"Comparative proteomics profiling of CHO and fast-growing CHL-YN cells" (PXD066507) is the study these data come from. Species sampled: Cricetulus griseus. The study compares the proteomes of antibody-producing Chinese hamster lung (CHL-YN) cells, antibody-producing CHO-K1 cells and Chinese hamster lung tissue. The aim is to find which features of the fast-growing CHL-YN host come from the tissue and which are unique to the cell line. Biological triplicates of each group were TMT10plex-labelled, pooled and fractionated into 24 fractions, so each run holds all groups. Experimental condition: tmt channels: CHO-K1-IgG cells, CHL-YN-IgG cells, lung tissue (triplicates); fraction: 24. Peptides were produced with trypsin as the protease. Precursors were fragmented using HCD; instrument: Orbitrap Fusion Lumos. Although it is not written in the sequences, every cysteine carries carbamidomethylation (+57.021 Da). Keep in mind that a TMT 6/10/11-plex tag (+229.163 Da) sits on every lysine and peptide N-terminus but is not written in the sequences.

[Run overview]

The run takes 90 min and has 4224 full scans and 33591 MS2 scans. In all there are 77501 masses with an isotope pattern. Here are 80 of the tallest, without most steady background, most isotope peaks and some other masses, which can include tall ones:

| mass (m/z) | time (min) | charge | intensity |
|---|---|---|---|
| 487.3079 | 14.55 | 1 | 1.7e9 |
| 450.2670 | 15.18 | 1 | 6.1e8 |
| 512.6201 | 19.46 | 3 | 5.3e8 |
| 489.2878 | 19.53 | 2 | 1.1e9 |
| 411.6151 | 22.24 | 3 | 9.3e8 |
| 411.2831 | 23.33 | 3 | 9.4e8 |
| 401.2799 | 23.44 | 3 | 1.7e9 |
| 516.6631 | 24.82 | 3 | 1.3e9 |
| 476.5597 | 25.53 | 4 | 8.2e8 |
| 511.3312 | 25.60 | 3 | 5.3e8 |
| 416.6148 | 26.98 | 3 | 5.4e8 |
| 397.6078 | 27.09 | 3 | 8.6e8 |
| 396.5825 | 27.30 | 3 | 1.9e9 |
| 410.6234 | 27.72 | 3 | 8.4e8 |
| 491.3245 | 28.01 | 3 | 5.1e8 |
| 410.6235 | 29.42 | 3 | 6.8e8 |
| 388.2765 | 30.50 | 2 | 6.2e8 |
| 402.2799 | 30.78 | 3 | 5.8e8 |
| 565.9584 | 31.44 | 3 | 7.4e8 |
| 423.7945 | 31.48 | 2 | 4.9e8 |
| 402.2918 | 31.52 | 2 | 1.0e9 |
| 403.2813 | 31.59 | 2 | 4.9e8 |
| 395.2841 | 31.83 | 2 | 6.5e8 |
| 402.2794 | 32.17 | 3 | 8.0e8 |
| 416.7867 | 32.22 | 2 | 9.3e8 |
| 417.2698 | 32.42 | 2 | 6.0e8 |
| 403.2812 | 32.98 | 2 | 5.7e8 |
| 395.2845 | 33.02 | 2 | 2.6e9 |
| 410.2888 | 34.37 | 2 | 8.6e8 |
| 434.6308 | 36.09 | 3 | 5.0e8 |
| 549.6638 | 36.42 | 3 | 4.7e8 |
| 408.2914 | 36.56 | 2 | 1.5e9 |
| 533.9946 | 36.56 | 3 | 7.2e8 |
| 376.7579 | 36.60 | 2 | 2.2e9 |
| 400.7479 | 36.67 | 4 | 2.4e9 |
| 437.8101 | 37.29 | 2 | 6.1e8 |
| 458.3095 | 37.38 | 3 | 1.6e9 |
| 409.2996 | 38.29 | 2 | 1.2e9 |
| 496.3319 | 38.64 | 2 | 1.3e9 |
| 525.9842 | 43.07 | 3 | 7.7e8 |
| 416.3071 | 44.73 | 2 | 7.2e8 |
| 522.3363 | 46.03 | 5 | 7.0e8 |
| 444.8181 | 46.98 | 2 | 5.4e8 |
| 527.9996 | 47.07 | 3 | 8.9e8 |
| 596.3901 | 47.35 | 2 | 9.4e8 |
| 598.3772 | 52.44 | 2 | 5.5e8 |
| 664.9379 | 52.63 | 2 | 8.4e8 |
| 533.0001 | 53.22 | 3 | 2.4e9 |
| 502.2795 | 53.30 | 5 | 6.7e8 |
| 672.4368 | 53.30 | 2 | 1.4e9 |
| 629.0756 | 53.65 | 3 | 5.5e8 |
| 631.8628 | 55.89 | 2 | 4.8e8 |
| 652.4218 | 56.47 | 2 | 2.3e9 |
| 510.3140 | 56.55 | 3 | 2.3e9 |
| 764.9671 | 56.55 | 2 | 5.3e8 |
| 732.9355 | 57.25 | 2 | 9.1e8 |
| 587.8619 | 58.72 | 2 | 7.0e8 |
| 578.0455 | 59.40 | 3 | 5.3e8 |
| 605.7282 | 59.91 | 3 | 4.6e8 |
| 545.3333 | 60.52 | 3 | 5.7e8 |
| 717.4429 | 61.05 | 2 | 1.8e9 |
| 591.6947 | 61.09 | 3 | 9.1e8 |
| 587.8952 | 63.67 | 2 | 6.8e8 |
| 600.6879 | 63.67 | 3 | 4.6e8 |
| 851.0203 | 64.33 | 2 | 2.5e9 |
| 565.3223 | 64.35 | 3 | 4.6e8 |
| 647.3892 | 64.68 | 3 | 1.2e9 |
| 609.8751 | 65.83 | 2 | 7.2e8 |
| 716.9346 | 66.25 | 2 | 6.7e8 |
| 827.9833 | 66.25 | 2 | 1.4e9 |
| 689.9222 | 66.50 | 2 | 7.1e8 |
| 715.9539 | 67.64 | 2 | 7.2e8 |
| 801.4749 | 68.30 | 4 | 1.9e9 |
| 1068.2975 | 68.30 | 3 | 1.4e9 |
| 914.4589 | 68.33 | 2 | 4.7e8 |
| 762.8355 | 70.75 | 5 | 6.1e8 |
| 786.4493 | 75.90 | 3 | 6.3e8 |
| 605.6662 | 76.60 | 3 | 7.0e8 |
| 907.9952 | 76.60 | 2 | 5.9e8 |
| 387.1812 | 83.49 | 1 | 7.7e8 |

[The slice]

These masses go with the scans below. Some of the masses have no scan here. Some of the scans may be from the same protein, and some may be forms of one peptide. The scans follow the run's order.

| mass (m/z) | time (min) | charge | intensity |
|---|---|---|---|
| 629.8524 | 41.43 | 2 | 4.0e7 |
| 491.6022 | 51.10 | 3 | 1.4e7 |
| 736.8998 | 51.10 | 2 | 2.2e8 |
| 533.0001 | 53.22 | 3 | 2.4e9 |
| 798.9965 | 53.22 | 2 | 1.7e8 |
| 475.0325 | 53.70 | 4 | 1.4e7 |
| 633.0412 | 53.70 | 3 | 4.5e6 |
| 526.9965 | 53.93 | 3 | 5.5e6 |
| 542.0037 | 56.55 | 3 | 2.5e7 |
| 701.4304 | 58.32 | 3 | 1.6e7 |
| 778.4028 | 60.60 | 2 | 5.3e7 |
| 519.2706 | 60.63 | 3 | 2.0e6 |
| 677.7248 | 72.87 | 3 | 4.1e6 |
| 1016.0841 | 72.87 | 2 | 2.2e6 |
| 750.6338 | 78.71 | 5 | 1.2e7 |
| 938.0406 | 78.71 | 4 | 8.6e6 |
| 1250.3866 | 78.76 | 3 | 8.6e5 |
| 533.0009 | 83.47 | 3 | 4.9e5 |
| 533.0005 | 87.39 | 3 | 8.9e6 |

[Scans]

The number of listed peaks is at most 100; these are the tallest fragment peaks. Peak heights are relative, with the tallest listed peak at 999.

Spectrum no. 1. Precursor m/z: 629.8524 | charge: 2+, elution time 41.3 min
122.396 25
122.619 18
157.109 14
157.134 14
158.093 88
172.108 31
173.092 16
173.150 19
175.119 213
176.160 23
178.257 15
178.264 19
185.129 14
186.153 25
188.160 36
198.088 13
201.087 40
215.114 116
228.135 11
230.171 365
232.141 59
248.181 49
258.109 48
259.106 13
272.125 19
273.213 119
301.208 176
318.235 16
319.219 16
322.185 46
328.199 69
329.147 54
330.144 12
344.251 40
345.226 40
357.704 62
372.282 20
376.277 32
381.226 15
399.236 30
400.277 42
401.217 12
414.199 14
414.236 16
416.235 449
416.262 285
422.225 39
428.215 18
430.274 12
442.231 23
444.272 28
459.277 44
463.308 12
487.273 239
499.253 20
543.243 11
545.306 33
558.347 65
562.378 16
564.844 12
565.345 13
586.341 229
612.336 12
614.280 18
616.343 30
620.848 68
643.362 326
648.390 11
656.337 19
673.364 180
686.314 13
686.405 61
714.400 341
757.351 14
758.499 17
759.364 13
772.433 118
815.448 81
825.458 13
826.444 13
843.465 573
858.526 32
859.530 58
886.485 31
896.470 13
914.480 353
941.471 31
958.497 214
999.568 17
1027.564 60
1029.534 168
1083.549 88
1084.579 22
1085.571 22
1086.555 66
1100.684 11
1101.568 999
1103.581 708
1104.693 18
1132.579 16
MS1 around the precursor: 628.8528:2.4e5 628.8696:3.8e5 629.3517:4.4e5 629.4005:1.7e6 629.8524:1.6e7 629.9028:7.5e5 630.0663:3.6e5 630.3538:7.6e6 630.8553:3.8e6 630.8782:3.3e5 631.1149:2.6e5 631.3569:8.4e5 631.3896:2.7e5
Proposed sequence: ADAVGAEALGR, high, 99%
Labelled peaks:
ion	m/z
y1 +R	175.119
y2 +G	232.141
y3 +L	345.226
y4 +A	416.262
y5 +E	545.306
y6 +A	616.343
y7 +G	673.364
y8 +V	772.433
y9 +A	843.465
y10 +D	958.497
b1 +A	301.208
b2 +D	416.235
b3 +A	487.273
b4 +V	586.341
b5 +G	643.362
b6 +A	714.400
b8 +EA	914.480
b9 +L	1027.564
b10 +G	1084.579
y1-H2O	157.109
y1-NH3	158.093
y2-NH3	215.114
y3-NH3	328.199
y4-NH3	399.236
y7-NH3	656.337
y9-H2O	825.458
y9-NH3	826.444
y10-NH3	941.471
b8-H2O	896.470
a1	273.213
a3	459.277
a4	558.347
a6	686.405
a8	886.485
a9	999.568
parent-H2O++	620.848
internal-AL-CO	157.134
internal-AE-CO	173.092
internal-AL	185.129
internal-AE	201.087
internal-AVG	228.135
internal-GAE	258.109
internal-AEA	272.125
internal-GAEA	329.147
cleaved tag	230.171

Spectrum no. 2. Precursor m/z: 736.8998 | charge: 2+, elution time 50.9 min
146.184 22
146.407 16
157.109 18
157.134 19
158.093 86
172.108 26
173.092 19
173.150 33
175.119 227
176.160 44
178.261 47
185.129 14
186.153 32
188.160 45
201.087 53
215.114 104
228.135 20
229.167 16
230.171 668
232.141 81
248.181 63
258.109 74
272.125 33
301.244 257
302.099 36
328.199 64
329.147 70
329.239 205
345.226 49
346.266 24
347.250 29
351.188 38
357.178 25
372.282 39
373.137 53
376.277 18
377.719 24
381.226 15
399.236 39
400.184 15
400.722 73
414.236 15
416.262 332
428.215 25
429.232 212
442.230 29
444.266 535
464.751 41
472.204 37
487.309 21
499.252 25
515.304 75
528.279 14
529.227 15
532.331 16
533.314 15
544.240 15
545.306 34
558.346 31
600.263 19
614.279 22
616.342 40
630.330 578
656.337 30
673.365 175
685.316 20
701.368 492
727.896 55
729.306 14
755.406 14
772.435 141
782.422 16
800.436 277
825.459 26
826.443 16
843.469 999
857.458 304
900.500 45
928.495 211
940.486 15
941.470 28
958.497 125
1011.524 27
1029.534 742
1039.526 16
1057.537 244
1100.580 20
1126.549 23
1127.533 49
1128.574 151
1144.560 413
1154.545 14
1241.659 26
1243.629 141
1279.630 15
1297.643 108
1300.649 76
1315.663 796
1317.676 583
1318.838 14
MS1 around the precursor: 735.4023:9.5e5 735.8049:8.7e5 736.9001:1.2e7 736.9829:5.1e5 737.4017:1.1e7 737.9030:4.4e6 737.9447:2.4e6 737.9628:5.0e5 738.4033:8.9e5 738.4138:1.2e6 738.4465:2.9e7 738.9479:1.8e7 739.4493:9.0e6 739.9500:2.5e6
Relative to scan 1, this peptide measures about 214.09 Da heavier. The peaks in common include scan 1's y3, y4, y5, y6, y7, y8, y9 and y10. Moved by the same mass: that scan's b1 to 515.304 (b3 here), b2 to 630.330 (b4 here), b3 to 701.368 (b5 here), b4 to 800.436 (b6 here), b5 to 857.458 (b7 here).
Proposed sequence: VN(deam)ADAVGAEALGR, high, 99%
Labelled peaks:
ion	m/z
y1 +R	175.119
y2 +G	232.141
y3 +L	345.226
y4 +A	416.262
y5 +E	545.306
y6 +A	616.342
y7 +G	673.365
y8 +V	772.435
y9 +A	843.469
y10 +D	958.497
y11 +A	1029.534
y12 +N(deam)	1144.560
b1 +V	329.239
b2 +N(deam)	444.266
b3 +A	515.304
b4 +D	630.330
b5 +A	701.368
b6 +V	800.436
b7 +G	857.458
b8 +A	928.495
b9 +E	1057.537
b10 +A	1128.574
b11 +L	1241.659
y1-H2O	157.109
y1-NH3	158.093
y2-NH3	215.114
y3-NH3	328.199
y4-NH3	399.236
y5-NH3	528.279
y7-NH3	656.337
y8-NH3	755.406
y9-H2O	825.459
y9-NH3	826.443
y10-H2O	940.486
y10-NH3	941.470
y11-H2O	1011.524
y12-H2O	1126.549
y12-NH3	1127.533
b6-H2O	782.422
b9-H2O	1039.526
a1	301.244
a3	487.309
a8	900.500
a10	1100.580
parent-H2O++	727.896
internal-AL-CO	157.134
internal-AE-CO	173.092
internal-AL	185.129
internal-AE	201.087
internal-AVG	228.135
internal-ADA	258.109
internal-AEA	272.125
internal-N(deam)AD	302.099
internal-GAEA	329.147
internal-ADAV	357.178
internal-N(deam)ADA	373.137
cleaved tag	230.171

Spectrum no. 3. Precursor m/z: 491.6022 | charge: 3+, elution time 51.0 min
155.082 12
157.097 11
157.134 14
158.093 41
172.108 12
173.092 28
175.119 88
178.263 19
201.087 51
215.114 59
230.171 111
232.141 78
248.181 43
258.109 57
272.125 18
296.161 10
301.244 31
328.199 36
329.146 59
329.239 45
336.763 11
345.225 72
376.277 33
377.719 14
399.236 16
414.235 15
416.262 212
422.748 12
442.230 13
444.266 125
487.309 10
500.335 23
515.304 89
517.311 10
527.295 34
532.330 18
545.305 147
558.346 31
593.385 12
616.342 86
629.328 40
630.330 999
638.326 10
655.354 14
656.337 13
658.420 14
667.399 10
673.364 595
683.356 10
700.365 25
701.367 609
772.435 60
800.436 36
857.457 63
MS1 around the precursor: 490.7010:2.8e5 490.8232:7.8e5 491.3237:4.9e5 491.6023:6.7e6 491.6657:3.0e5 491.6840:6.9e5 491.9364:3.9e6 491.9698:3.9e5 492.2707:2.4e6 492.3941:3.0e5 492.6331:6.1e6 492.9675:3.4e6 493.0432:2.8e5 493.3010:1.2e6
Same neutral mass as scan 2, at another charge and at about the same time. The peaks in common include that scan's y1, y2, y3, y4, y5, y6, y7 and y8.
Proposed sequence: VN(deam)ADAVGAEALGR, high, 99%
Labelled peaks:
ion	m/z
y1 +R	175.119
y2 +G	232.141
y3 +L	345.225
y4 +A	416.262
y5 +E	545.305
y6 +A	616.342
y7 +G	673.364
y8 +V	772.435
b1 +V	329.239
b2 +N(deam)	444.266
b3 +A	515.304
b4 +D	630.330
b5 +A	701.367
b6 +V	800.436
b7 +G	857.457
y1-NH3	158.093
y2-NH3	215.114
y3-NH3	328.199
y4-NH3	399.236
y5-H2O	527.295
y7-H2O	655.354
y7-NH3	656.337
b5-H2O	683.356
a1	301.244
a3	487.309
internal-VG	157.097
internal-AE-CO	173.092
internal-AE	201.087
internal-ADA	258.109
internal-AEA	272.125
internal-GAEA	329.146
cleaved tag	230.171

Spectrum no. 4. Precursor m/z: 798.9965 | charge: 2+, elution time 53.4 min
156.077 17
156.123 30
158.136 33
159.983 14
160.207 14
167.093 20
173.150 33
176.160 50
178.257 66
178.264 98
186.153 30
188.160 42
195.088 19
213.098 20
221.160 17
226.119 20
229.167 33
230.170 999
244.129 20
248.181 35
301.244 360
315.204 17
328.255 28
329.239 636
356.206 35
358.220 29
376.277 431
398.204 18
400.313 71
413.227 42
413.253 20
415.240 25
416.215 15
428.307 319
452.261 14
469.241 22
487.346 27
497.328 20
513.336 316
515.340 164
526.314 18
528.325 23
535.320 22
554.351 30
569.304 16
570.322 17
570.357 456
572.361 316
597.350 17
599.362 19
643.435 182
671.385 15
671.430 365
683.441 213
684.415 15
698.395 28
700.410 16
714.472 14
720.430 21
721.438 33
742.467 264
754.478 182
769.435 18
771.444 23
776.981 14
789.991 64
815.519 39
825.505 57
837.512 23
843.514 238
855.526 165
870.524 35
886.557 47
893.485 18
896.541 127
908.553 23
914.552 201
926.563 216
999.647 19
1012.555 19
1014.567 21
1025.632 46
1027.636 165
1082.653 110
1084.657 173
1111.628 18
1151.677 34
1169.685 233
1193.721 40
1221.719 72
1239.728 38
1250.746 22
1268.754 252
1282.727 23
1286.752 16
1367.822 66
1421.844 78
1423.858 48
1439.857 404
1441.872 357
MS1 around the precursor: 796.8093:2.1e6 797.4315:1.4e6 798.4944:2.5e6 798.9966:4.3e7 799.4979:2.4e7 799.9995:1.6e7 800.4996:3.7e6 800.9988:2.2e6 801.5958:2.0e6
Proposed sequence: VVSGVATALGHK, high, 99%
Labelled peaks:
ion	m/z
y1 +K	376.277
y2 +H	513.336
y3 +G	570.357
y4 +L	683.441
y5 +A	754.478
y6 +T	855.526
y7 +A	926.563
y8 +V	1025.632
y9 +G	1082.653
y10 +S	1169.685
y11 +V	1268.754
b1 +V	329.239
b2 +V	428.307
b3 +S	515.340
b4 +G	572.361
b5 +V	671.430
b6 +A	742.467
b7 +T	843.514
b8 +A	914.552
b9 +L	1027.636
b10 +G	1084.657
b11 +H	1221.719
y6-H2O	837.512
y7-H2O	908.553
y10-H2O	1151.677
y11-H2O	1250.746
b3-H2O	497.328
b4-H2O	554.351
b7-H2O	825.505
b8-H2O	896.541
a1	301.244
a2	400.313
a3	487.346
a5	643.435
a6	714.472
a7	815.519
a8	886.557
a9	999.647
a11	1193.721
parent-H2O++	789.991
internal-GH-CO	167.093
internal-GH	195.088
internal-VSG-H2O	226.119
internal-VSG	244.129
cleaved tag	230.170

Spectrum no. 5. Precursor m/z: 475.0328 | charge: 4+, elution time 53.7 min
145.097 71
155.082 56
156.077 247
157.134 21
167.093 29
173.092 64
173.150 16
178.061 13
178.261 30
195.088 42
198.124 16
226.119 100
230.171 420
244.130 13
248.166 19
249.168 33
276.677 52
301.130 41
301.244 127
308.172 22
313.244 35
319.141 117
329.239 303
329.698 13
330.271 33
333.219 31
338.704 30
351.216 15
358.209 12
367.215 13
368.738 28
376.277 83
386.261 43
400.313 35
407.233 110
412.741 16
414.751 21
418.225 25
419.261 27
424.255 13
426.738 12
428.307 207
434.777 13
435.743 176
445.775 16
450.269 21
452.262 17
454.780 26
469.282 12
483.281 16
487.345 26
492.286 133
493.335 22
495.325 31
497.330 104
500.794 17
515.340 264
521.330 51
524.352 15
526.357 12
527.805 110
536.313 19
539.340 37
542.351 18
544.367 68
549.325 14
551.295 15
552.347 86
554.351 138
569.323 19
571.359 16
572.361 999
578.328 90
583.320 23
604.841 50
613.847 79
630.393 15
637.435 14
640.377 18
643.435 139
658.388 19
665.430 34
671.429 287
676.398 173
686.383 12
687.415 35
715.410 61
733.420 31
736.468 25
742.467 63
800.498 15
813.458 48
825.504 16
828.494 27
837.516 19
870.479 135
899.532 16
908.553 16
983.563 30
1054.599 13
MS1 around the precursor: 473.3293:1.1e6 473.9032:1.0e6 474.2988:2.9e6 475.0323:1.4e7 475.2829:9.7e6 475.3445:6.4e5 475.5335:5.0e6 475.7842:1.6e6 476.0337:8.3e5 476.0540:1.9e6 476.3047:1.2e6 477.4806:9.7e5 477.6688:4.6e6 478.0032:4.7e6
Against scan 4, this peptide measures about 300.12 Da heavier. Recurring here: that scan's b1, b2, b3, b4, b5 and b6. Moved by the same mass: scan 4's y1 to 676.398 (y3 here), y2 to 813.458 (y4 here), y3 to 870.479 (y5 here), y4 to 983.563 (y6 here), y5 to 1054.599 (y7 here).
Proposed sequence: VVSGVATALGHKYH, high, 99%
Labelled peaks:
ion	m/z
y1 +H	156.077
y2 +Y	319.141
y3 +K	676.398
y3++	338.704
y4 +H	813.458
y4++	407.233
y5 +G	870.479
y5++	435.743
y6 +L	983.563
y6++	492.286
y7 +A	1054.599
y7++	527.805
y8++ +T	578.328
y9++ +A	613.847
b1 +V	329.239
b2 +V	428.307
b3 +S	515.340
b4 +G	572.361
b5 +V	671.429
b6 +A	742.467
y2-H2O	301.130
y3-H2O	658.388
y8-H2O++	569.323
y9-H2O++	604.841
b3-H2O	497.330
b4-H2O	554.351
b7-H2O	825.504
a1	301.244
a2	400.313
a3	487.345
a4	544.367
a5	643.435
internal-AT-CO	145.097
internal-AT-H2O	155.082
internal-GH-CO	167.093
internal-AT	173.092
internal-GH	195.088
internal-VSG-H2O	226.119
internal-VSG	244.130
internal-LGH	308.172
internal-KY-CO	493.335
internal-HK	495.325
internal-KY	521.330
internal-GHK	552.347
internal-LGHK	665.430
internal-GHKY	715.410
cleaved tag	230.171

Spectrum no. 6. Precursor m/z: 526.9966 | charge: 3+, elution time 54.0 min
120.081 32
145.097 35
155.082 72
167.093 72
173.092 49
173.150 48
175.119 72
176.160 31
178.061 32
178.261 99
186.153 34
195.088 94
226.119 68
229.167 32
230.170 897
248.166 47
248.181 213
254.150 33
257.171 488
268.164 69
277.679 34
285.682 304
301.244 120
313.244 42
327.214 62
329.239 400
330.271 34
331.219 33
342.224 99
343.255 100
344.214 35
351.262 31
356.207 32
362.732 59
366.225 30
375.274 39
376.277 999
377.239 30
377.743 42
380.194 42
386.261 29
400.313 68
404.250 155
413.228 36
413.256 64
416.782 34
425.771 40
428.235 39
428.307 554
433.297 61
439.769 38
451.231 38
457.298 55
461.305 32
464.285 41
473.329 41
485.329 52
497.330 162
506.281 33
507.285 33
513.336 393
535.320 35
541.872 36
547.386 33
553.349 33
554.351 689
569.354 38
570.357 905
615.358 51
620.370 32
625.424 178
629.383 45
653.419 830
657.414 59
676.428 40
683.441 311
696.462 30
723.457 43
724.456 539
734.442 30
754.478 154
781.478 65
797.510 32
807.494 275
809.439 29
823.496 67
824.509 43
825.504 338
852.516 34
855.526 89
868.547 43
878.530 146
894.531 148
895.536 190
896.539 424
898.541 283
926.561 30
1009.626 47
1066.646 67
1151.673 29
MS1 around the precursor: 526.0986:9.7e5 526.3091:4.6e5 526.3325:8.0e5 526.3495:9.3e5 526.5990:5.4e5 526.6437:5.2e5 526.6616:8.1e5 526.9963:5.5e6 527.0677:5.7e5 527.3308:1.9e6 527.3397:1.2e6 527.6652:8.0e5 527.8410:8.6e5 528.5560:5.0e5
Compared with scan 4, this peptide measures about 18.01 Da lighter. The peaks in common include scan 4's b2, y1, y2, y3, y4, y5, y6 and y7. Moved by the same mass: that scan's b3 to 497.330, b4 to 554.351, b5 to 653.419, b6 to 724.456, b7 to 825.504.
Proposed sequence: VVS(-h2o)GVATALGHK, fairly high, 90%
Labelled peaks:
ion	m/z
y1 +K	376.277
y2 +H	513.336
y2++	257.171
y3 +G	570.357
y3++	285.682
y4 +L	683.441
y4++	342.224
y5 +A	754.478
y5++	377.743
y6 +T	855.526
y7 +A	926.561
y10 +S(-h2o)GV	1151.673
b1 +V	329.239
b2 +V	428.307
b3 +S(-h2o)	497.330
b4 +G	554.351
b5 +V	653.419
b6 +A	724.456
b7 +T	825.504
b8 +A	896.539
b9 +L	1009.626
b10 +G	1066.646
b7-H2O	807.494
b8-H2O	878.530
a1	301.244
a2	400.313
a5	625.424
a6	696.462
a7	797.510
a8	868.547
internal-AT-CO	145.097
internal-AT-H2O	155.082
internal-GH-CO	167.093
internal-AT	173.092
internal-GH	195.088
internal-VS(-h2o)G	226.119
cleaved tag	230.170

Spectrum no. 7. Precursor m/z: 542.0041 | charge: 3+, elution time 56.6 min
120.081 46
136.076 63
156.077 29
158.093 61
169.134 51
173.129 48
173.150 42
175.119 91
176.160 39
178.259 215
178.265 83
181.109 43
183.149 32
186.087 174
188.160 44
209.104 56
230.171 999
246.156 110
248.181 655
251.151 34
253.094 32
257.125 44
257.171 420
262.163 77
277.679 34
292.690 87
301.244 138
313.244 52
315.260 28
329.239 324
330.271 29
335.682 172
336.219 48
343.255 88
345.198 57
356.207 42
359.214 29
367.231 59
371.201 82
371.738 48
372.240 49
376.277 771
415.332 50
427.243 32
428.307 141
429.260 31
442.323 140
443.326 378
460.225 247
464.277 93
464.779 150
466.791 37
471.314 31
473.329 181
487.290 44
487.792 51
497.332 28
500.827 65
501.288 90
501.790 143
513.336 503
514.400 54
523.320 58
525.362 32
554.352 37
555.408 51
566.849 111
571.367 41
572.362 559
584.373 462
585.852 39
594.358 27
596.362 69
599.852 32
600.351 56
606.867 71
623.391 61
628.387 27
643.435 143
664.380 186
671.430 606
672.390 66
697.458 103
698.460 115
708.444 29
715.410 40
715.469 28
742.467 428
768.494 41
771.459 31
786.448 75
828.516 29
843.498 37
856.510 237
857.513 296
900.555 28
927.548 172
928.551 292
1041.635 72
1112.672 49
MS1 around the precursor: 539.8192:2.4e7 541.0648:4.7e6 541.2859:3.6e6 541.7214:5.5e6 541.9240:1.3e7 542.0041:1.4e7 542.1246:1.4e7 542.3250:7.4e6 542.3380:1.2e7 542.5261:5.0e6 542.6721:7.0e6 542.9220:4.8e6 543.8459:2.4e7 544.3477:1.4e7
Proposed sequence: VVSGVANALAHK, high, 99%
Labelled peaks:
ion	m/z
y1 +K	376.277
y2 +H	513.336
y2++	257.171
y3 +A	584.373
y3++	292.690
y4 +L	697.458
y5 +A	768.494
b1 +V	329.239
b2 +V	428.307
b4 +SG	572.362
b5 +V	671.430
b6 +A	742.467
b7 +N	856.510
b8 +A	927.548
b3-H2O	497.332
b4-H2O	554.352
a1	301.244
a5	643.435
a7	828.516
internal-ANA	257.125
cleaved tag	230.171

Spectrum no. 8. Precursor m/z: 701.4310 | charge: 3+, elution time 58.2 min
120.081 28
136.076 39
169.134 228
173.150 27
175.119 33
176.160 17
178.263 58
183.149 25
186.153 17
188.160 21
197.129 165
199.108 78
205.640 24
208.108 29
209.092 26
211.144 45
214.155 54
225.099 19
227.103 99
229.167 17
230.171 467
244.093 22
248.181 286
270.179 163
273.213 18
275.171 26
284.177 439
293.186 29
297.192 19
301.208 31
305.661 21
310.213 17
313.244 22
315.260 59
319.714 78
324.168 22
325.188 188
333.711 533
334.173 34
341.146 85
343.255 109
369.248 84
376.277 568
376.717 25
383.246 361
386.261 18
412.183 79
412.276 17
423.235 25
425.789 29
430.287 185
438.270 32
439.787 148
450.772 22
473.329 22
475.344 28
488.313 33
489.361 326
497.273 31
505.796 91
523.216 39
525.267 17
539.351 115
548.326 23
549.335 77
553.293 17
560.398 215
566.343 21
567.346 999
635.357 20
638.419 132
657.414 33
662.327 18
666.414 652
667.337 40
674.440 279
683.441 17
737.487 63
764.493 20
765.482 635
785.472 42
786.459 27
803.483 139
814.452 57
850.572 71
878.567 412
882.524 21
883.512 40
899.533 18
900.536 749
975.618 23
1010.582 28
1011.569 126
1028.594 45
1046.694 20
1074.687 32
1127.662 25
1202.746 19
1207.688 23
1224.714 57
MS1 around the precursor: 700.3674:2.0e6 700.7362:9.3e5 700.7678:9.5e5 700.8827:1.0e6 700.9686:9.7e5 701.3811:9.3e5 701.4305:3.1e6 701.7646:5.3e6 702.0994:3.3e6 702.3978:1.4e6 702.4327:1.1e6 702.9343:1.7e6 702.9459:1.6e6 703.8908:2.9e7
Proposed sequence: ISHVVLPVQPENALK, high, 99%
Labelled peaks:
ion	m/z
y1 +K	376.277
y2 +L	489.361
y3 +A	560.398
y4 +N	674.440
y5 +E	803.483
y6 +P	900.536
y6++	450.772
y7 +Q	1028.594
y8 +V	1127.662
y9 +P	1224.714
b1 +I	343.255
b2 +S	430.287
b3 +H	567.346
b3++	284.177
b4 +V	666.414
b4++	333.711
b5 +V	765.482
b5++	383.246
b6 +L	878.567
b6++	439.787
b7 +P	975.618
b7++	488.313
b8 +V	1074.687
b9 +Q	1202.746
y4-NH3	657.414
y5-H2O	785.472
y5-NH3	786.459
y6-H2O	882.524
y6-NH3	883.512
y7-H2O	1010.582
y7-NH3	1011.569
y7-H2O++	505.796
y9-NH3	1207.688
b2-H2O	412.276
b3-H2O	549.335
b3-H2O++	275.171
a1	315.260
a3	539.351
a4	638.419
a5	737.487
a6	850.572
a8	1046.694
internal-PV-CO	169.134
internal-LP-CO	183.149
internal-PV	197.129
internal-PE-CO	199.108
internal-PE-H2O	209.092
internal-LP	211.144
internal-SH	225.099
internal-PE	227.103
internal-EN	244.093
internal-VLP	310.213
internal-SHV	324.168
internal-PVQ	325.188
internal-PEN	341.146
internal-PENA	412.183
internal-SHVV	423.235
internal-LPVQ	438.270
internal-PENAL	525.267
cleaved tag	230.171

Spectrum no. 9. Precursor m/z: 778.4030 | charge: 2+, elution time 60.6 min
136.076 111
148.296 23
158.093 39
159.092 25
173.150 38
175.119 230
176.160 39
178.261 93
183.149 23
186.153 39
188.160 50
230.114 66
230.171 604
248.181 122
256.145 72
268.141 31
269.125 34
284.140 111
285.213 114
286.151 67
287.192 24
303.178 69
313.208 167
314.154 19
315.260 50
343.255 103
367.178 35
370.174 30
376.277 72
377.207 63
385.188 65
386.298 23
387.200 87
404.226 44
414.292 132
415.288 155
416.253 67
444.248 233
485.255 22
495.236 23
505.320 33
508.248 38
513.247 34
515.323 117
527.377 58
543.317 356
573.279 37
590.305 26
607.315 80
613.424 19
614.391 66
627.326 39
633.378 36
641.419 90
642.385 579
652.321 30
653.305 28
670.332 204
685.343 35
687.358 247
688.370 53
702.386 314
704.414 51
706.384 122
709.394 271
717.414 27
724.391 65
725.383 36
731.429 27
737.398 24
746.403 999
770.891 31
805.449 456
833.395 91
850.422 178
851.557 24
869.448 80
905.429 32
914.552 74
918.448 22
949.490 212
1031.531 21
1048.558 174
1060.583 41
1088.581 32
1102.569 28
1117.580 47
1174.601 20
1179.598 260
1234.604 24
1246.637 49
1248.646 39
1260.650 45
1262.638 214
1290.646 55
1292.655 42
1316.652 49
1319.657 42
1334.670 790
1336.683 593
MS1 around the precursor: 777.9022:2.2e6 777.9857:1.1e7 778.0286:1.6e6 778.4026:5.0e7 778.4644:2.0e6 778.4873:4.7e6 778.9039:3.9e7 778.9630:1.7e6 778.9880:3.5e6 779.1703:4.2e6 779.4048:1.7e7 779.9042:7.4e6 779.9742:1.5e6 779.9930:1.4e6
Proposed sequence: M(ox)MVVYPWTQR, high, 99%
Labelled peaks:
ion	m/z
y1 +R	175.119
y2 +Q	303.178
y3 +T	404.226
y4 +W	590.305
y5 +P	687.358
y6 +Y	850.422
y7 +V	949.490
y8 +V	1048.558
y9 +M	1179.598
b1 +M(ox)	377.207
b2 +M	508.248
b3 +V	607.315
b4 +V	706.384
b5 +Y	869.448
y1-NH3	158.093
y2-NH3	286.151
y3-NH3	387.200
y4-NH3	573.279
y5-NH3	670.332
y6-NH3	833.395
y8-NH3	1031.531
b2-CH4SO	444.248
b3-CH4SO	543.317
b4-CH4SO	642.385
b4-H2O	688.370
b5-CH4SO	805.449
b7-CH4SO	1088.581
parent-CH4SO++	746.403
internal-PWT-H2O	367.178
internal-PWT	385.188
internal-PWTQ	513.247
imm. Y	136.076
imm. W	159.092
cleaved tag	230.171
Another precursor seems to contribute: LALNPLAQEK (2+, m/z 777.99): y1 376.277, b2 414.292, y2 505.320, b3 527.377, y3 633.378, b4 641.419, y4 704.414, b6 851.557, y6 914.552

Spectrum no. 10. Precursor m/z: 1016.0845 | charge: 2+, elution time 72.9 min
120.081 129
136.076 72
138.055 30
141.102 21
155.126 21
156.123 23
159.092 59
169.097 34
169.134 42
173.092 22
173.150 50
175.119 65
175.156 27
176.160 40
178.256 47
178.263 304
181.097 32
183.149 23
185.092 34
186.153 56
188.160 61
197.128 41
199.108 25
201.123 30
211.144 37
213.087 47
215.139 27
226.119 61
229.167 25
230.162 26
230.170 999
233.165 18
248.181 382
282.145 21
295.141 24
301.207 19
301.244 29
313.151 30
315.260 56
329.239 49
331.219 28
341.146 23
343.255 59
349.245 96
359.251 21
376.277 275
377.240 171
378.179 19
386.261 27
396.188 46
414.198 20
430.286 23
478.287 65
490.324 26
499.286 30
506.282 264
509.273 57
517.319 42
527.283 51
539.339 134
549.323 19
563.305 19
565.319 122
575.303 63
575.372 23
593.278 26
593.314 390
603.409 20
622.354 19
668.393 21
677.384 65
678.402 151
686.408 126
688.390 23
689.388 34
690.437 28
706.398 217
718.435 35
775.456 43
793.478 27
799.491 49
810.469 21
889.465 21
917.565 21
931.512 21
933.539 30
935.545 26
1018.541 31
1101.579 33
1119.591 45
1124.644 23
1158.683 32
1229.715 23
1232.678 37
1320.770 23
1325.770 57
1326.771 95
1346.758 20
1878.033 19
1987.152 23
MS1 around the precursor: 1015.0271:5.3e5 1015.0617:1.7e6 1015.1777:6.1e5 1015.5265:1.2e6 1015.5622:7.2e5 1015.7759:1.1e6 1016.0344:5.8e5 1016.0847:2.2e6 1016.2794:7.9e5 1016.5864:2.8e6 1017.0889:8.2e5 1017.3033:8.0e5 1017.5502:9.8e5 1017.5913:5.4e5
Proposed sequence: FESLPAGSTLIFYK, high, 99%
Labelled peaks:
ion	m/z
y1 +K	376.277
y2 +Y	539.339
y3 +F	686.408
y4 +I	799.491
y10	1325.770
b1 +F	377.240
b2 +E	506.282
b3 +S	593.314
b4 +L	706.398
b7 +PAG	931.512
b8 +S	1018.541
b9 +T	1119.591
b10 +L	1232.678
y1-NH3	359.251
y3-H2O	668.393
b3-H2O	575.303
b4-H2O	688.390
b9-H2O	1101.579
a1	349.245
a2	478.287
a3	565.319
a4	678.402
internal-PAG	226.119
internal-PAGS	313.151
internal-PAGST	414.198
internal-PAGSTL	527.283
imm. F	120.081
imm. Y	136.076
cleaved tag	230.170

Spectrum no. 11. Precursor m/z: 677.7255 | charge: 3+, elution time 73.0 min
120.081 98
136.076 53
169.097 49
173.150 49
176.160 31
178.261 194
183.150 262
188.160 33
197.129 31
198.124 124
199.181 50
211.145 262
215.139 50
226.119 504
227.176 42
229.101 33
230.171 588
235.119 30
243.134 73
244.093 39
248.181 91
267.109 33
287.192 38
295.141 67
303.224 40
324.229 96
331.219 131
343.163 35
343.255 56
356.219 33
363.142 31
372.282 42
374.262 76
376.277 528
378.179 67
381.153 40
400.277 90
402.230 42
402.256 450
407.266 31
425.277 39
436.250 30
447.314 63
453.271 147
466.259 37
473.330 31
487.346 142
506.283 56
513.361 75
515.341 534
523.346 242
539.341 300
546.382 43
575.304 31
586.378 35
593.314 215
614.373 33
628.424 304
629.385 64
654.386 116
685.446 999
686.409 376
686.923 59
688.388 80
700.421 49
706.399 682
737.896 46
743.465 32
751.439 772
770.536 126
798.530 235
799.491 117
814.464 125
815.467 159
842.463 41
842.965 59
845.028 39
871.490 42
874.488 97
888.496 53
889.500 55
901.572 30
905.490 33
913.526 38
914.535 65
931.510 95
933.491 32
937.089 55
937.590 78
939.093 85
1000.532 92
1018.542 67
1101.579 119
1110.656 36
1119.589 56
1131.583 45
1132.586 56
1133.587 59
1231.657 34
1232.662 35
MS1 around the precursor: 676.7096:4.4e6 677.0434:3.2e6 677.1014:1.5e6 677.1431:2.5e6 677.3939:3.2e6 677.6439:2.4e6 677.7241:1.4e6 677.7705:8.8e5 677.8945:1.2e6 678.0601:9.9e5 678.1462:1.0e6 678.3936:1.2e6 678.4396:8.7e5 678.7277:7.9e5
The same neutral mass as scan 10, at another charge and at about the same time. The peaks in common include scan 10's b4, b7, b8, b9, y1, y2, y3 and y4.
Proposed sequence: FESLPAGSTLIFYK, high, 99%
Labelled peaks:
ion	m/z
y1 +K	376.277
y2 +Y	539.341
y3 +F	686.409
y4 +I	799.491
b2 +FE	506.283
b3 +S	593.314
b4 +L	706.399
b6 +PA	874.488
b7 +G	931.510
b8 +S	1018.542
b9 +T	1119.589
y10-H2O++	654.386
b3-H2O	575.304
b4-H2O	688.388
b8-H2O	1000.532
b9-H2O	1101.579
internal-PAG	226.119
imm. F	120.081
imm. Y	136.076
cleaved tag	230.171
Another precursor seems to contribute: TAILGLPQPLLEVNEHPMFK (4+, m/z 677.14): b2 402.256, b3 515.341, y2 523.346, b4 628.424, b5 685.446, y4 751.439, b6 798.530, y5 888.496, y7 1131.583

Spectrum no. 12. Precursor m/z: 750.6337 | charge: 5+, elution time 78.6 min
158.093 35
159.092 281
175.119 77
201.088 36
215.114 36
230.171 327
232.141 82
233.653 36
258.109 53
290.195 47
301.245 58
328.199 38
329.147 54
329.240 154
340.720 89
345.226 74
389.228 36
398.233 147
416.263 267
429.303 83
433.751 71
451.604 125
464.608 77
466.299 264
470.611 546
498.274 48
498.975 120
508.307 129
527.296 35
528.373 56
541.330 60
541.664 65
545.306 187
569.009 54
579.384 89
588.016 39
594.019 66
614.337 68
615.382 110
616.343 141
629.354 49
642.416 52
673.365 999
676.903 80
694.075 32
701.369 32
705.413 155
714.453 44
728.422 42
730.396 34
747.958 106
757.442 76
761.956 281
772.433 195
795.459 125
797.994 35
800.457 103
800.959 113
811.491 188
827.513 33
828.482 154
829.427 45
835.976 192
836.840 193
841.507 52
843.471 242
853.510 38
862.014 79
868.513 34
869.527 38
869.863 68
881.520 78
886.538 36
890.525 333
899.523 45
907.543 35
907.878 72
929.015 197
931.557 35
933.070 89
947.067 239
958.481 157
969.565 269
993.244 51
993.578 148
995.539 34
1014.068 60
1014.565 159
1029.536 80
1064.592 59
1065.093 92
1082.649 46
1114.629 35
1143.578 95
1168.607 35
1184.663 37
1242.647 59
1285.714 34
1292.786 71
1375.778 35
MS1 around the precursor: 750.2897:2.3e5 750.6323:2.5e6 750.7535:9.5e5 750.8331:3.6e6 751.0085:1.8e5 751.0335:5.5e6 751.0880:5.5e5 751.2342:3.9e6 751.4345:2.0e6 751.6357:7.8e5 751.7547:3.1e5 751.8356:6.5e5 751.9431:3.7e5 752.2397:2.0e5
Relative to scan 1, the neutral mass is about 2490.44 Da heavier. Recurring here: scan 1's y2, y3, y4, y5, y6, y7, y8 and y9.
Proposed sequence: VHLTDAEKGLVTGLWAKVNADAVGAEALGR, high, 99%
Labelled peaks:
ion	m/z
y1 +R	175.119
y2 +G	232.141
y3 +L	345.226
y4 +A	416.263
y5 +E	545.306
y6 +A	616.343
y7 +G	673.365
y8 +V	772.433
y9 +A	843.471
y11 +AD	1029.536
y12 +N	1143.578
y13 +V	1242.647
y14++ +K	800.457
y15++ +A	835.976
y16++ +W	929.015
y18++ +GL	1014.068
y19++ +T	1064.592
b1 +V	329.240
b2 +H	466.299
b2++	233.653
b3 +L	579.384
b3++	290.195
b4++ +T	340.720
b5 +D	795.459
b5++	398.233
b6++ +A	433.751
b7 +E	995.539
b7++	498.274
b8++ +K	676.903
b8+++	451.604
b9++ +G	705.413
b9+++	470.611
b10++ +L	761.956
b10+++	508.307
b11++ +V	811.491
b11+++	541.330
b12++ +T	862.014
b13++ +G	890.525
b13+++	594.019
b14++ +L	947.067
b18+++	869.527
b19+++ +N	907.543
b21+++ +AD	969.565
b22+++ +A	993.244
y1-NH3	158.093
y2-NH3	215.114
y3-NH3	328.199
y5-H2O	527.296
b5-H2O++	389.228
b13-H2O++	881.520
a1	301.245
internal-AE	201.088
internal-ADA	258.109
internal-GAEA	329.147
internal-AK	429.303
internal-KGL	528.373
internal-WAK	615.382
internal-AKVN	642.416
internal-WAKV	714.453
imm. W	159.092
cleaved tag	230.171
b11+++ 13C	541.664
y14++ 13C	800.959
b18+++ 13C	869.863
b19+++ 13C	907.878
b22+++ 13C	993.578
y19++ 13C	1065.093

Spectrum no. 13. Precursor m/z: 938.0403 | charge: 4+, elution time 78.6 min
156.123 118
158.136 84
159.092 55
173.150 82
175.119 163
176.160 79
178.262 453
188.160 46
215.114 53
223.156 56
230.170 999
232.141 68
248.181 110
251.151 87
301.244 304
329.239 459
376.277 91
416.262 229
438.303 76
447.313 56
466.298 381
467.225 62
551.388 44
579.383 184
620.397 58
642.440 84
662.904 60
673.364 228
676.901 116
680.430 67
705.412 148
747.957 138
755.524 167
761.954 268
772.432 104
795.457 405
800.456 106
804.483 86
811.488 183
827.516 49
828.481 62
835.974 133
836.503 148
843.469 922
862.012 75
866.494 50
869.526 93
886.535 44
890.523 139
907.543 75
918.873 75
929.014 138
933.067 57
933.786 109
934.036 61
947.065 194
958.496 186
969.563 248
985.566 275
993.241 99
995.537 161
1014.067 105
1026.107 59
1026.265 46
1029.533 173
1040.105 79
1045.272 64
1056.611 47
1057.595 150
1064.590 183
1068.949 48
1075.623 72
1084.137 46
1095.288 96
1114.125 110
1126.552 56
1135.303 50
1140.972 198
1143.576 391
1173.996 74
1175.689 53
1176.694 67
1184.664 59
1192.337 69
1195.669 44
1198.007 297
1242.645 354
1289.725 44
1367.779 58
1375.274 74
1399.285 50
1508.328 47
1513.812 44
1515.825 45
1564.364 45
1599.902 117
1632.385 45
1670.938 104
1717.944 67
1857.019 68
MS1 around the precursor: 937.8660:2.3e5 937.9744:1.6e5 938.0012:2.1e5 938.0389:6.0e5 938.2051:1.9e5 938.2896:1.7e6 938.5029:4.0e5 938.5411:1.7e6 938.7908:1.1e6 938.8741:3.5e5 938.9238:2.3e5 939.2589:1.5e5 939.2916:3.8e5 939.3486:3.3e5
The same neutral mass as scan 12, in a different charge state and at about the same time. Shared peaks include scan 12's y11, y12, y13, y14++, y15++, y16++, y18++ and y19++.
Proposed sequence: VHLTDAEKGLVTGLWAKVNADAVGAEALGR, high, 99%
Labelled peaks:
ion	m/z
y1 +R	175.119
y2 +G	232.141
y4 +AL	416.262
y7 +GAE	673.364
y8 +V	772.432
y9 +A	843.469
y10 +D	958.496
y11 +A	1029.533
y12 +N	1143.576
y13 +V	1242.645
y14 +K	1599.902
y14++	800.456
y15 +A	1670.938
y15++	835.974
y16 +W	1857.019
y16++	929.014
y18++ +GL	1014.067
y19++ +T	1064.590
y20++ +V	1114.125
y23+++ +KGL	918.873
y27+++	1057.595
y28+++ +L	1095.288
y29+++ +H	1140.972
b1 +V	329.239
b2 +H	466.298
b3 +L	579.383
b4 +T	680.430
b5 +D	795.457
b6 +A	866.494
b7 +E	995.537
b8++ +K	676.901
b9++ +G	705.412
b10++ +L	761.954
b11++ +V	811.488
b12++ +T	862.012
b13++ +G	890.523
b14++ +L	947.065
b15++ +W	1040.105
b16++ +A	1075.623
b17+++ +K	836.503
b18+++ +V	869.526
b19+++ +N	907.543
b21+++ +AD	969.563
b22+++ +A	993.241
b23+++ +V	1026.265
b24+++ +G	1045.272
b25+++ +A	1068.949
b29+++	1192.337
y2-NH3	215.114
y12-NH3	1126.552
a1	301.244
a2	438.303
a3	551.388
parent-NH3++++	933.786
internal-HL-CO	223.156
internal-HL	251.151
internal-HLTD	467.225
imm. W	159.092
cleaved tag	230.170
parent-NH3++++ 13C	934.036

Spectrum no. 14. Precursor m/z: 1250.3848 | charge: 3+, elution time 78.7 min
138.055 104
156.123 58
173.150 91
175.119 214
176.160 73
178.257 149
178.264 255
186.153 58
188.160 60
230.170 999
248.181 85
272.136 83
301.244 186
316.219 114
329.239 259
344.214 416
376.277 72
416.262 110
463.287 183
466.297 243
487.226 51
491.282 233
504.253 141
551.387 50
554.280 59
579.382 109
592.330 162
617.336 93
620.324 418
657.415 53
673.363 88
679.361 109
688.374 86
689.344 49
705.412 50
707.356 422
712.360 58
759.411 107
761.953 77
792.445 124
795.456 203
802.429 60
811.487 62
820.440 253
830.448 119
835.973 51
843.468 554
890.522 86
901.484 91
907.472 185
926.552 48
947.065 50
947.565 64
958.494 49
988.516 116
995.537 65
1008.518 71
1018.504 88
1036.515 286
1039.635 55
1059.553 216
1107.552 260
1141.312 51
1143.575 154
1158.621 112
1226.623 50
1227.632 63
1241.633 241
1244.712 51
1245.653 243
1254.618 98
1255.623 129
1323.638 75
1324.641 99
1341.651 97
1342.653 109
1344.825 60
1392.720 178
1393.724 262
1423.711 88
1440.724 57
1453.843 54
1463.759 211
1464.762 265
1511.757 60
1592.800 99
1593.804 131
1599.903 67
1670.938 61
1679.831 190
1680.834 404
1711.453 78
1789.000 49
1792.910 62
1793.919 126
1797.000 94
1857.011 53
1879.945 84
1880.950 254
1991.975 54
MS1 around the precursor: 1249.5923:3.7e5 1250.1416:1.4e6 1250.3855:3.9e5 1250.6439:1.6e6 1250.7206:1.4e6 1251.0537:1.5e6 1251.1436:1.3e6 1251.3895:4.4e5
Same neutral mass as scan 12, in a different charge state and at about the same time. Shared peaks include that scan's b13++, b14++, y1, y4, y7, y9, y12 and y15++.
Proposed sequence: VHLTDAEKGLVTGLWAKVNADAVGAEALGR, high, 99%
Labelled peaks:
ion	m/z
y1 +R	175.119
y4 +ALG	416.262
y7 +GAE	673.363
y9 +AV	843.468
y10 +D	958.494
y12 +NA	1143.575
y14 +KV	1599.903
y15 +A	1670.938
y15++	835.973
y16 +W	1857.011
b1 +V	329.239
b2 +H	466.297
b3 +L	579.382
b5 +TD	795.456
b7 +AE	995.537
b9++ +KG	705.412
b10++ +L	761.953
b11++ +V	811.487
b13++ +TG	890.522
b14++ +L	947.065
b21++	1453.843
a1	301.244
a3	551.387
parent-NH3+++	1244.712
internal-EKGL	657.415
cleaved tag	230.170
b14++ 13C	947.565
Another precursor seems to contribute: NFESLSEAFSVASAAAALSQNR (2+, m/z 1250.14): b2 491.282, y4 504.253, y5 617.336, b3 620.324, y6 688.374, b4 707.356, y7 759.411, b5 820.440, y8 830.448, y9 901.484, b6 907.472, y10 988.516, b7 1036.515, y11 1059.553, b8 1107.552, y12 1158.621, y13 1245.653, b9 1254.618, b10 1341.651, y14 1392.720, b11 1440.724, y15 1463.759, b12 1511.757, y16 1592.800, y17 1679.831, y18 1792.910, y19 1879.945

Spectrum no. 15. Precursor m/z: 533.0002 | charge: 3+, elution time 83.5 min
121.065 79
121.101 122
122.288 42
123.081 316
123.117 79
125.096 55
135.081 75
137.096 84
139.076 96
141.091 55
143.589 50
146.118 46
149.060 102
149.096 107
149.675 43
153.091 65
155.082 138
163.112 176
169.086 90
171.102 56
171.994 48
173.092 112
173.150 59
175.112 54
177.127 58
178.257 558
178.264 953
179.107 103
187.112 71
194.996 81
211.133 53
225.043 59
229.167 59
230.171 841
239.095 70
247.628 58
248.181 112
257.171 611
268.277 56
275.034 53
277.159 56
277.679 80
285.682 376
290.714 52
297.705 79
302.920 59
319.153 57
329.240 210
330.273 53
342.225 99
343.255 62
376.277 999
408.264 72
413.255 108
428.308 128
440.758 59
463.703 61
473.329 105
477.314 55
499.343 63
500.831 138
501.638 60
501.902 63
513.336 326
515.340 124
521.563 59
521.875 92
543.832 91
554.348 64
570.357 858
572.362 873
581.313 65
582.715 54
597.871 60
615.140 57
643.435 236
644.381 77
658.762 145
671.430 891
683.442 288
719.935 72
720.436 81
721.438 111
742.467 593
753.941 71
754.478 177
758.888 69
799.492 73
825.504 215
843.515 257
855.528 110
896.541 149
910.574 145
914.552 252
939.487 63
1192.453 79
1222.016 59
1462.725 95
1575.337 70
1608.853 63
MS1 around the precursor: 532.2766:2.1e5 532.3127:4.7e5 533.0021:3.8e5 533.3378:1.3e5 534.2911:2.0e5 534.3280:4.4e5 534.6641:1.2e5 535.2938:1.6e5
Same neutral mass as scan 4, at another charge, but 30 min later. Recurring here: scan 4's b7, b8, y1, y2, y3, y4, y5 and y6.
Proposed sequence: VVSGVATALGHK, high, 99%
Labelled peaks:
ion	m/z
y1 +K	376.277
y2 +H	513.336
y2++	257.171
y3 +G	570.357
y3++	285.682
y4 +L	683.442
y4++	342.225
y5 +A	754.478
y6 +T	855.528
b1 +V	329.240
b2 +V	428.308
b3 +S	515.340
b4 +G	572.362
b5 +V	671.430
b6 +A	742.467
b7 +T	843.515
b8 +A	914.552
b4-H2O	554.348
b7-H2O	825.504
b8-H2O	896.541
a5	643.435
internal-AT-H2O	155.082
internal-AT	173.092
cleaved tag	230.171

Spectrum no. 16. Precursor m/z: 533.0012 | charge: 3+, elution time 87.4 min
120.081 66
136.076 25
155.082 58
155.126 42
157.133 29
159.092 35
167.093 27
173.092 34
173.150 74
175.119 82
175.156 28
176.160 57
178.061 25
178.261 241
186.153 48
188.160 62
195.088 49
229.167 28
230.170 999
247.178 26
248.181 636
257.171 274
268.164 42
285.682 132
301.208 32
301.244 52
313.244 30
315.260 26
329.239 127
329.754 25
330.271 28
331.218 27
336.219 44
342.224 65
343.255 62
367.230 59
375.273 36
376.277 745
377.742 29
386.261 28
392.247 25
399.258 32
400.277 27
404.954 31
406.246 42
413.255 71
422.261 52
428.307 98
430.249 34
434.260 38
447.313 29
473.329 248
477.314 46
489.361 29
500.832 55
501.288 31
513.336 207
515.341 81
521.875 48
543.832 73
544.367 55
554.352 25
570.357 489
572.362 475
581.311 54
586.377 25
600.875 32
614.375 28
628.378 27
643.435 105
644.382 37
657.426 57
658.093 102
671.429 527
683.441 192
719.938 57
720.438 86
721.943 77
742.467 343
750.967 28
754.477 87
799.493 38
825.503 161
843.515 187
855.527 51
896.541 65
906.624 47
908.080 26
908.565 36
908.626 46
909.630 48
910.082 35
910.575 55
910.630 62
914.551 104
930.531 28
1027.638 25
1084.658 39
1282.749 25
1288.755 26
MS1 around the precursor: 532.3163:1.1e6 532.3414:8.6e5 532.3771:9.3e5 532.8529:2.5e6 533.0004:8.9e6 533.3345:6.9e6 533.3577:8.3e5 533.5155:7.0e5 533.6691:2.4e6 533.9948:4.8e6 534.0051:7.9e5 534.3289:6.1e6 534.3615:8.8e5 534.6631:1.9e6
The same precursor as scan 15, but 4 min later. Shared peaks include that scan's y2, y2++, y3, y3++, y4, y4++, y5 and y6.
Proposed sequence: VVSGVATALGHK, high, 99%
Labelled peaks:
ion	m/z
y1 +K	376.277
y2 +H	513.336
y2++	257.171
y3 +G	570.357
y3++	285.682
y4 +L	683.441
y4++	342.224
y5 +A	754.477
y5++	377.742
y6 +T	855.527
b1 +V	329.239
b2 +V	428.307
b3 +S	515.341
b4 +G	572.362
b5 +V	671.429
b6 +A	742.467
b7 +T	843.515
b8 +A	914.551
b9 +L	1027.638
b10 +G	1084.658
b4-H2O	554.352
b7-H2O	825.503
b8-H2O	896.541
a1	301.244
a4	544.367
a5	643.435
internal-AT-H2O	155.082
internal-GH-CO	167.093
internal-AT	173.092
internal-GH	195.088
cleaved tag	230.170

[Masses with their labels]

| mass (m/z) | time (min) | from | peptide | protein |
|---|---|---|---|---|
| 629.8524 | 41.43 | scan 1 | ADAVGAEALGR | Olfactory receptor 52Z1-like protein (A0A061I7G5) |
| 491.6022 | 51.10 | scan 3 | VN(deam)ADAVGAEALGR | Olfactory receptor 52Z1-like protein (A0A061I7G5) |
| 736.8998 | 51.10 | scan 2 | VN(deam)ADAVGAEALGR | Olfactory receptor 52Z1-like protein (A0A061I7G5) |
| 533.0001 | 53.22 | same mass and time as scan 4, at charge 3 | VVSGVATALGHK | a variant or close relative of Olfactory receptor 52Z1-like protein (A0A061I7G5) |
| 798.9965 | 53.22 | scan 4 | VVSGVATALGHK | a variant or close relative of Olfactory receptor 52Z1-like protein (A0A061I7G5) |
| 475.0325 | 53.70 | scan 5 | VVSGVATALGHKYH | a variant or close relative of Olfactory receptor 52Z1-like protein (A0A061I7G5) |
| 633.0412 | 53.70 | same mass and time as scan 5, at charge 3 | VVSGVATALGHKYH | a variant or close relative of Olfactory receptor 52Z1-like protein (A0A061I7G5) |
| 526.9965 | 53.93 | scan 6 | VVS(-h2o)GVATALGHK | a variant or close relative of Olfactory receptor 52Z1-like protein (A0A061I7G5) |
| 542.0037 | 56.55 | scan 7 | VVSGVANALAHK | a variant or close relative of Olfactory receptor 52Z1-like protein (A0A061I7G5) |
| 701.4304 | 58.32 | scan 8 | ISHVVLPVQPENALK | a variant or close relative of Torsin-1A-interacting protein 1 (G3H7J2) |
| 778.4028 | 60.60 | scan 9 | M(ox)MVVYPWTQR | Olfactory receptor 52Z1-like protein (A0A061I7G5) |
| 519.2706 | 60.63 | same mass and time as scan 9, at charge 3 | M(ox)MVVYPWTQR | Olfactory receptor 52Z1-like protein (A0A061I7G5) |
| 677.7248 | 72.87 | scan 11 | FESLPAGSTLIFYK | Torsin-1A-interacting protein 1 (G3H7J2) |
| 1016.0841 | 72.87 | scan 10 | FESLPAGSTLIFYK | Torsin-1A-interacting protein 1 (G3H7J2) |
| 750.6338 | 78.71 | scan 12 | VHLTDAEKGLVTGLWAKVNADAVGAEALGR | a variant or close relative of Olfactory receptor 52Z1-like protein (A0A061I7G5) |
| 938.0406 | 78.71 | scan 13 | VHLTDAEKGLVTGLWAKVNADAVGAEALGR | a variant or close relative of Olfactory receptor 52Z1-like protein (A0A061I7G5) |
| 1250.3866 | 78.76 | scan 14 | VHLTDAEKGLVTGLWAKVNADAVGAEALGR | a variant or close relative of Olfactory receptor 52Z1-like protein (A0A061I7G5) |
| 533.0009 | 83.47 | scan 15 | VVSGVATALGHK | a variant or close relative of Olfactory receptor 52Z1-like protein (A0A061I7G5) |
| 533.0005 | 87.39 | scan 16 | VVSGVATALGHK | a variant or close relative of Olfactory receptor 52Z1-like protein (A0A061I7G5) |

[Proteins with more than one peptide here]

- Scans 1, 2, 3, 4, 5, 6, 7, 9, 12, 13, 14, 15 and 16: 7 peptides of Olfactory receptor 52Z1-like protein (H671_3g10101, A0A061I7G5) or of its close relatives.
- Scans 8, 10 and 11: 2 peptides of Torsin-1A-interacting protein 1 (LOC100755074, G3H7J2) or of its close relatives.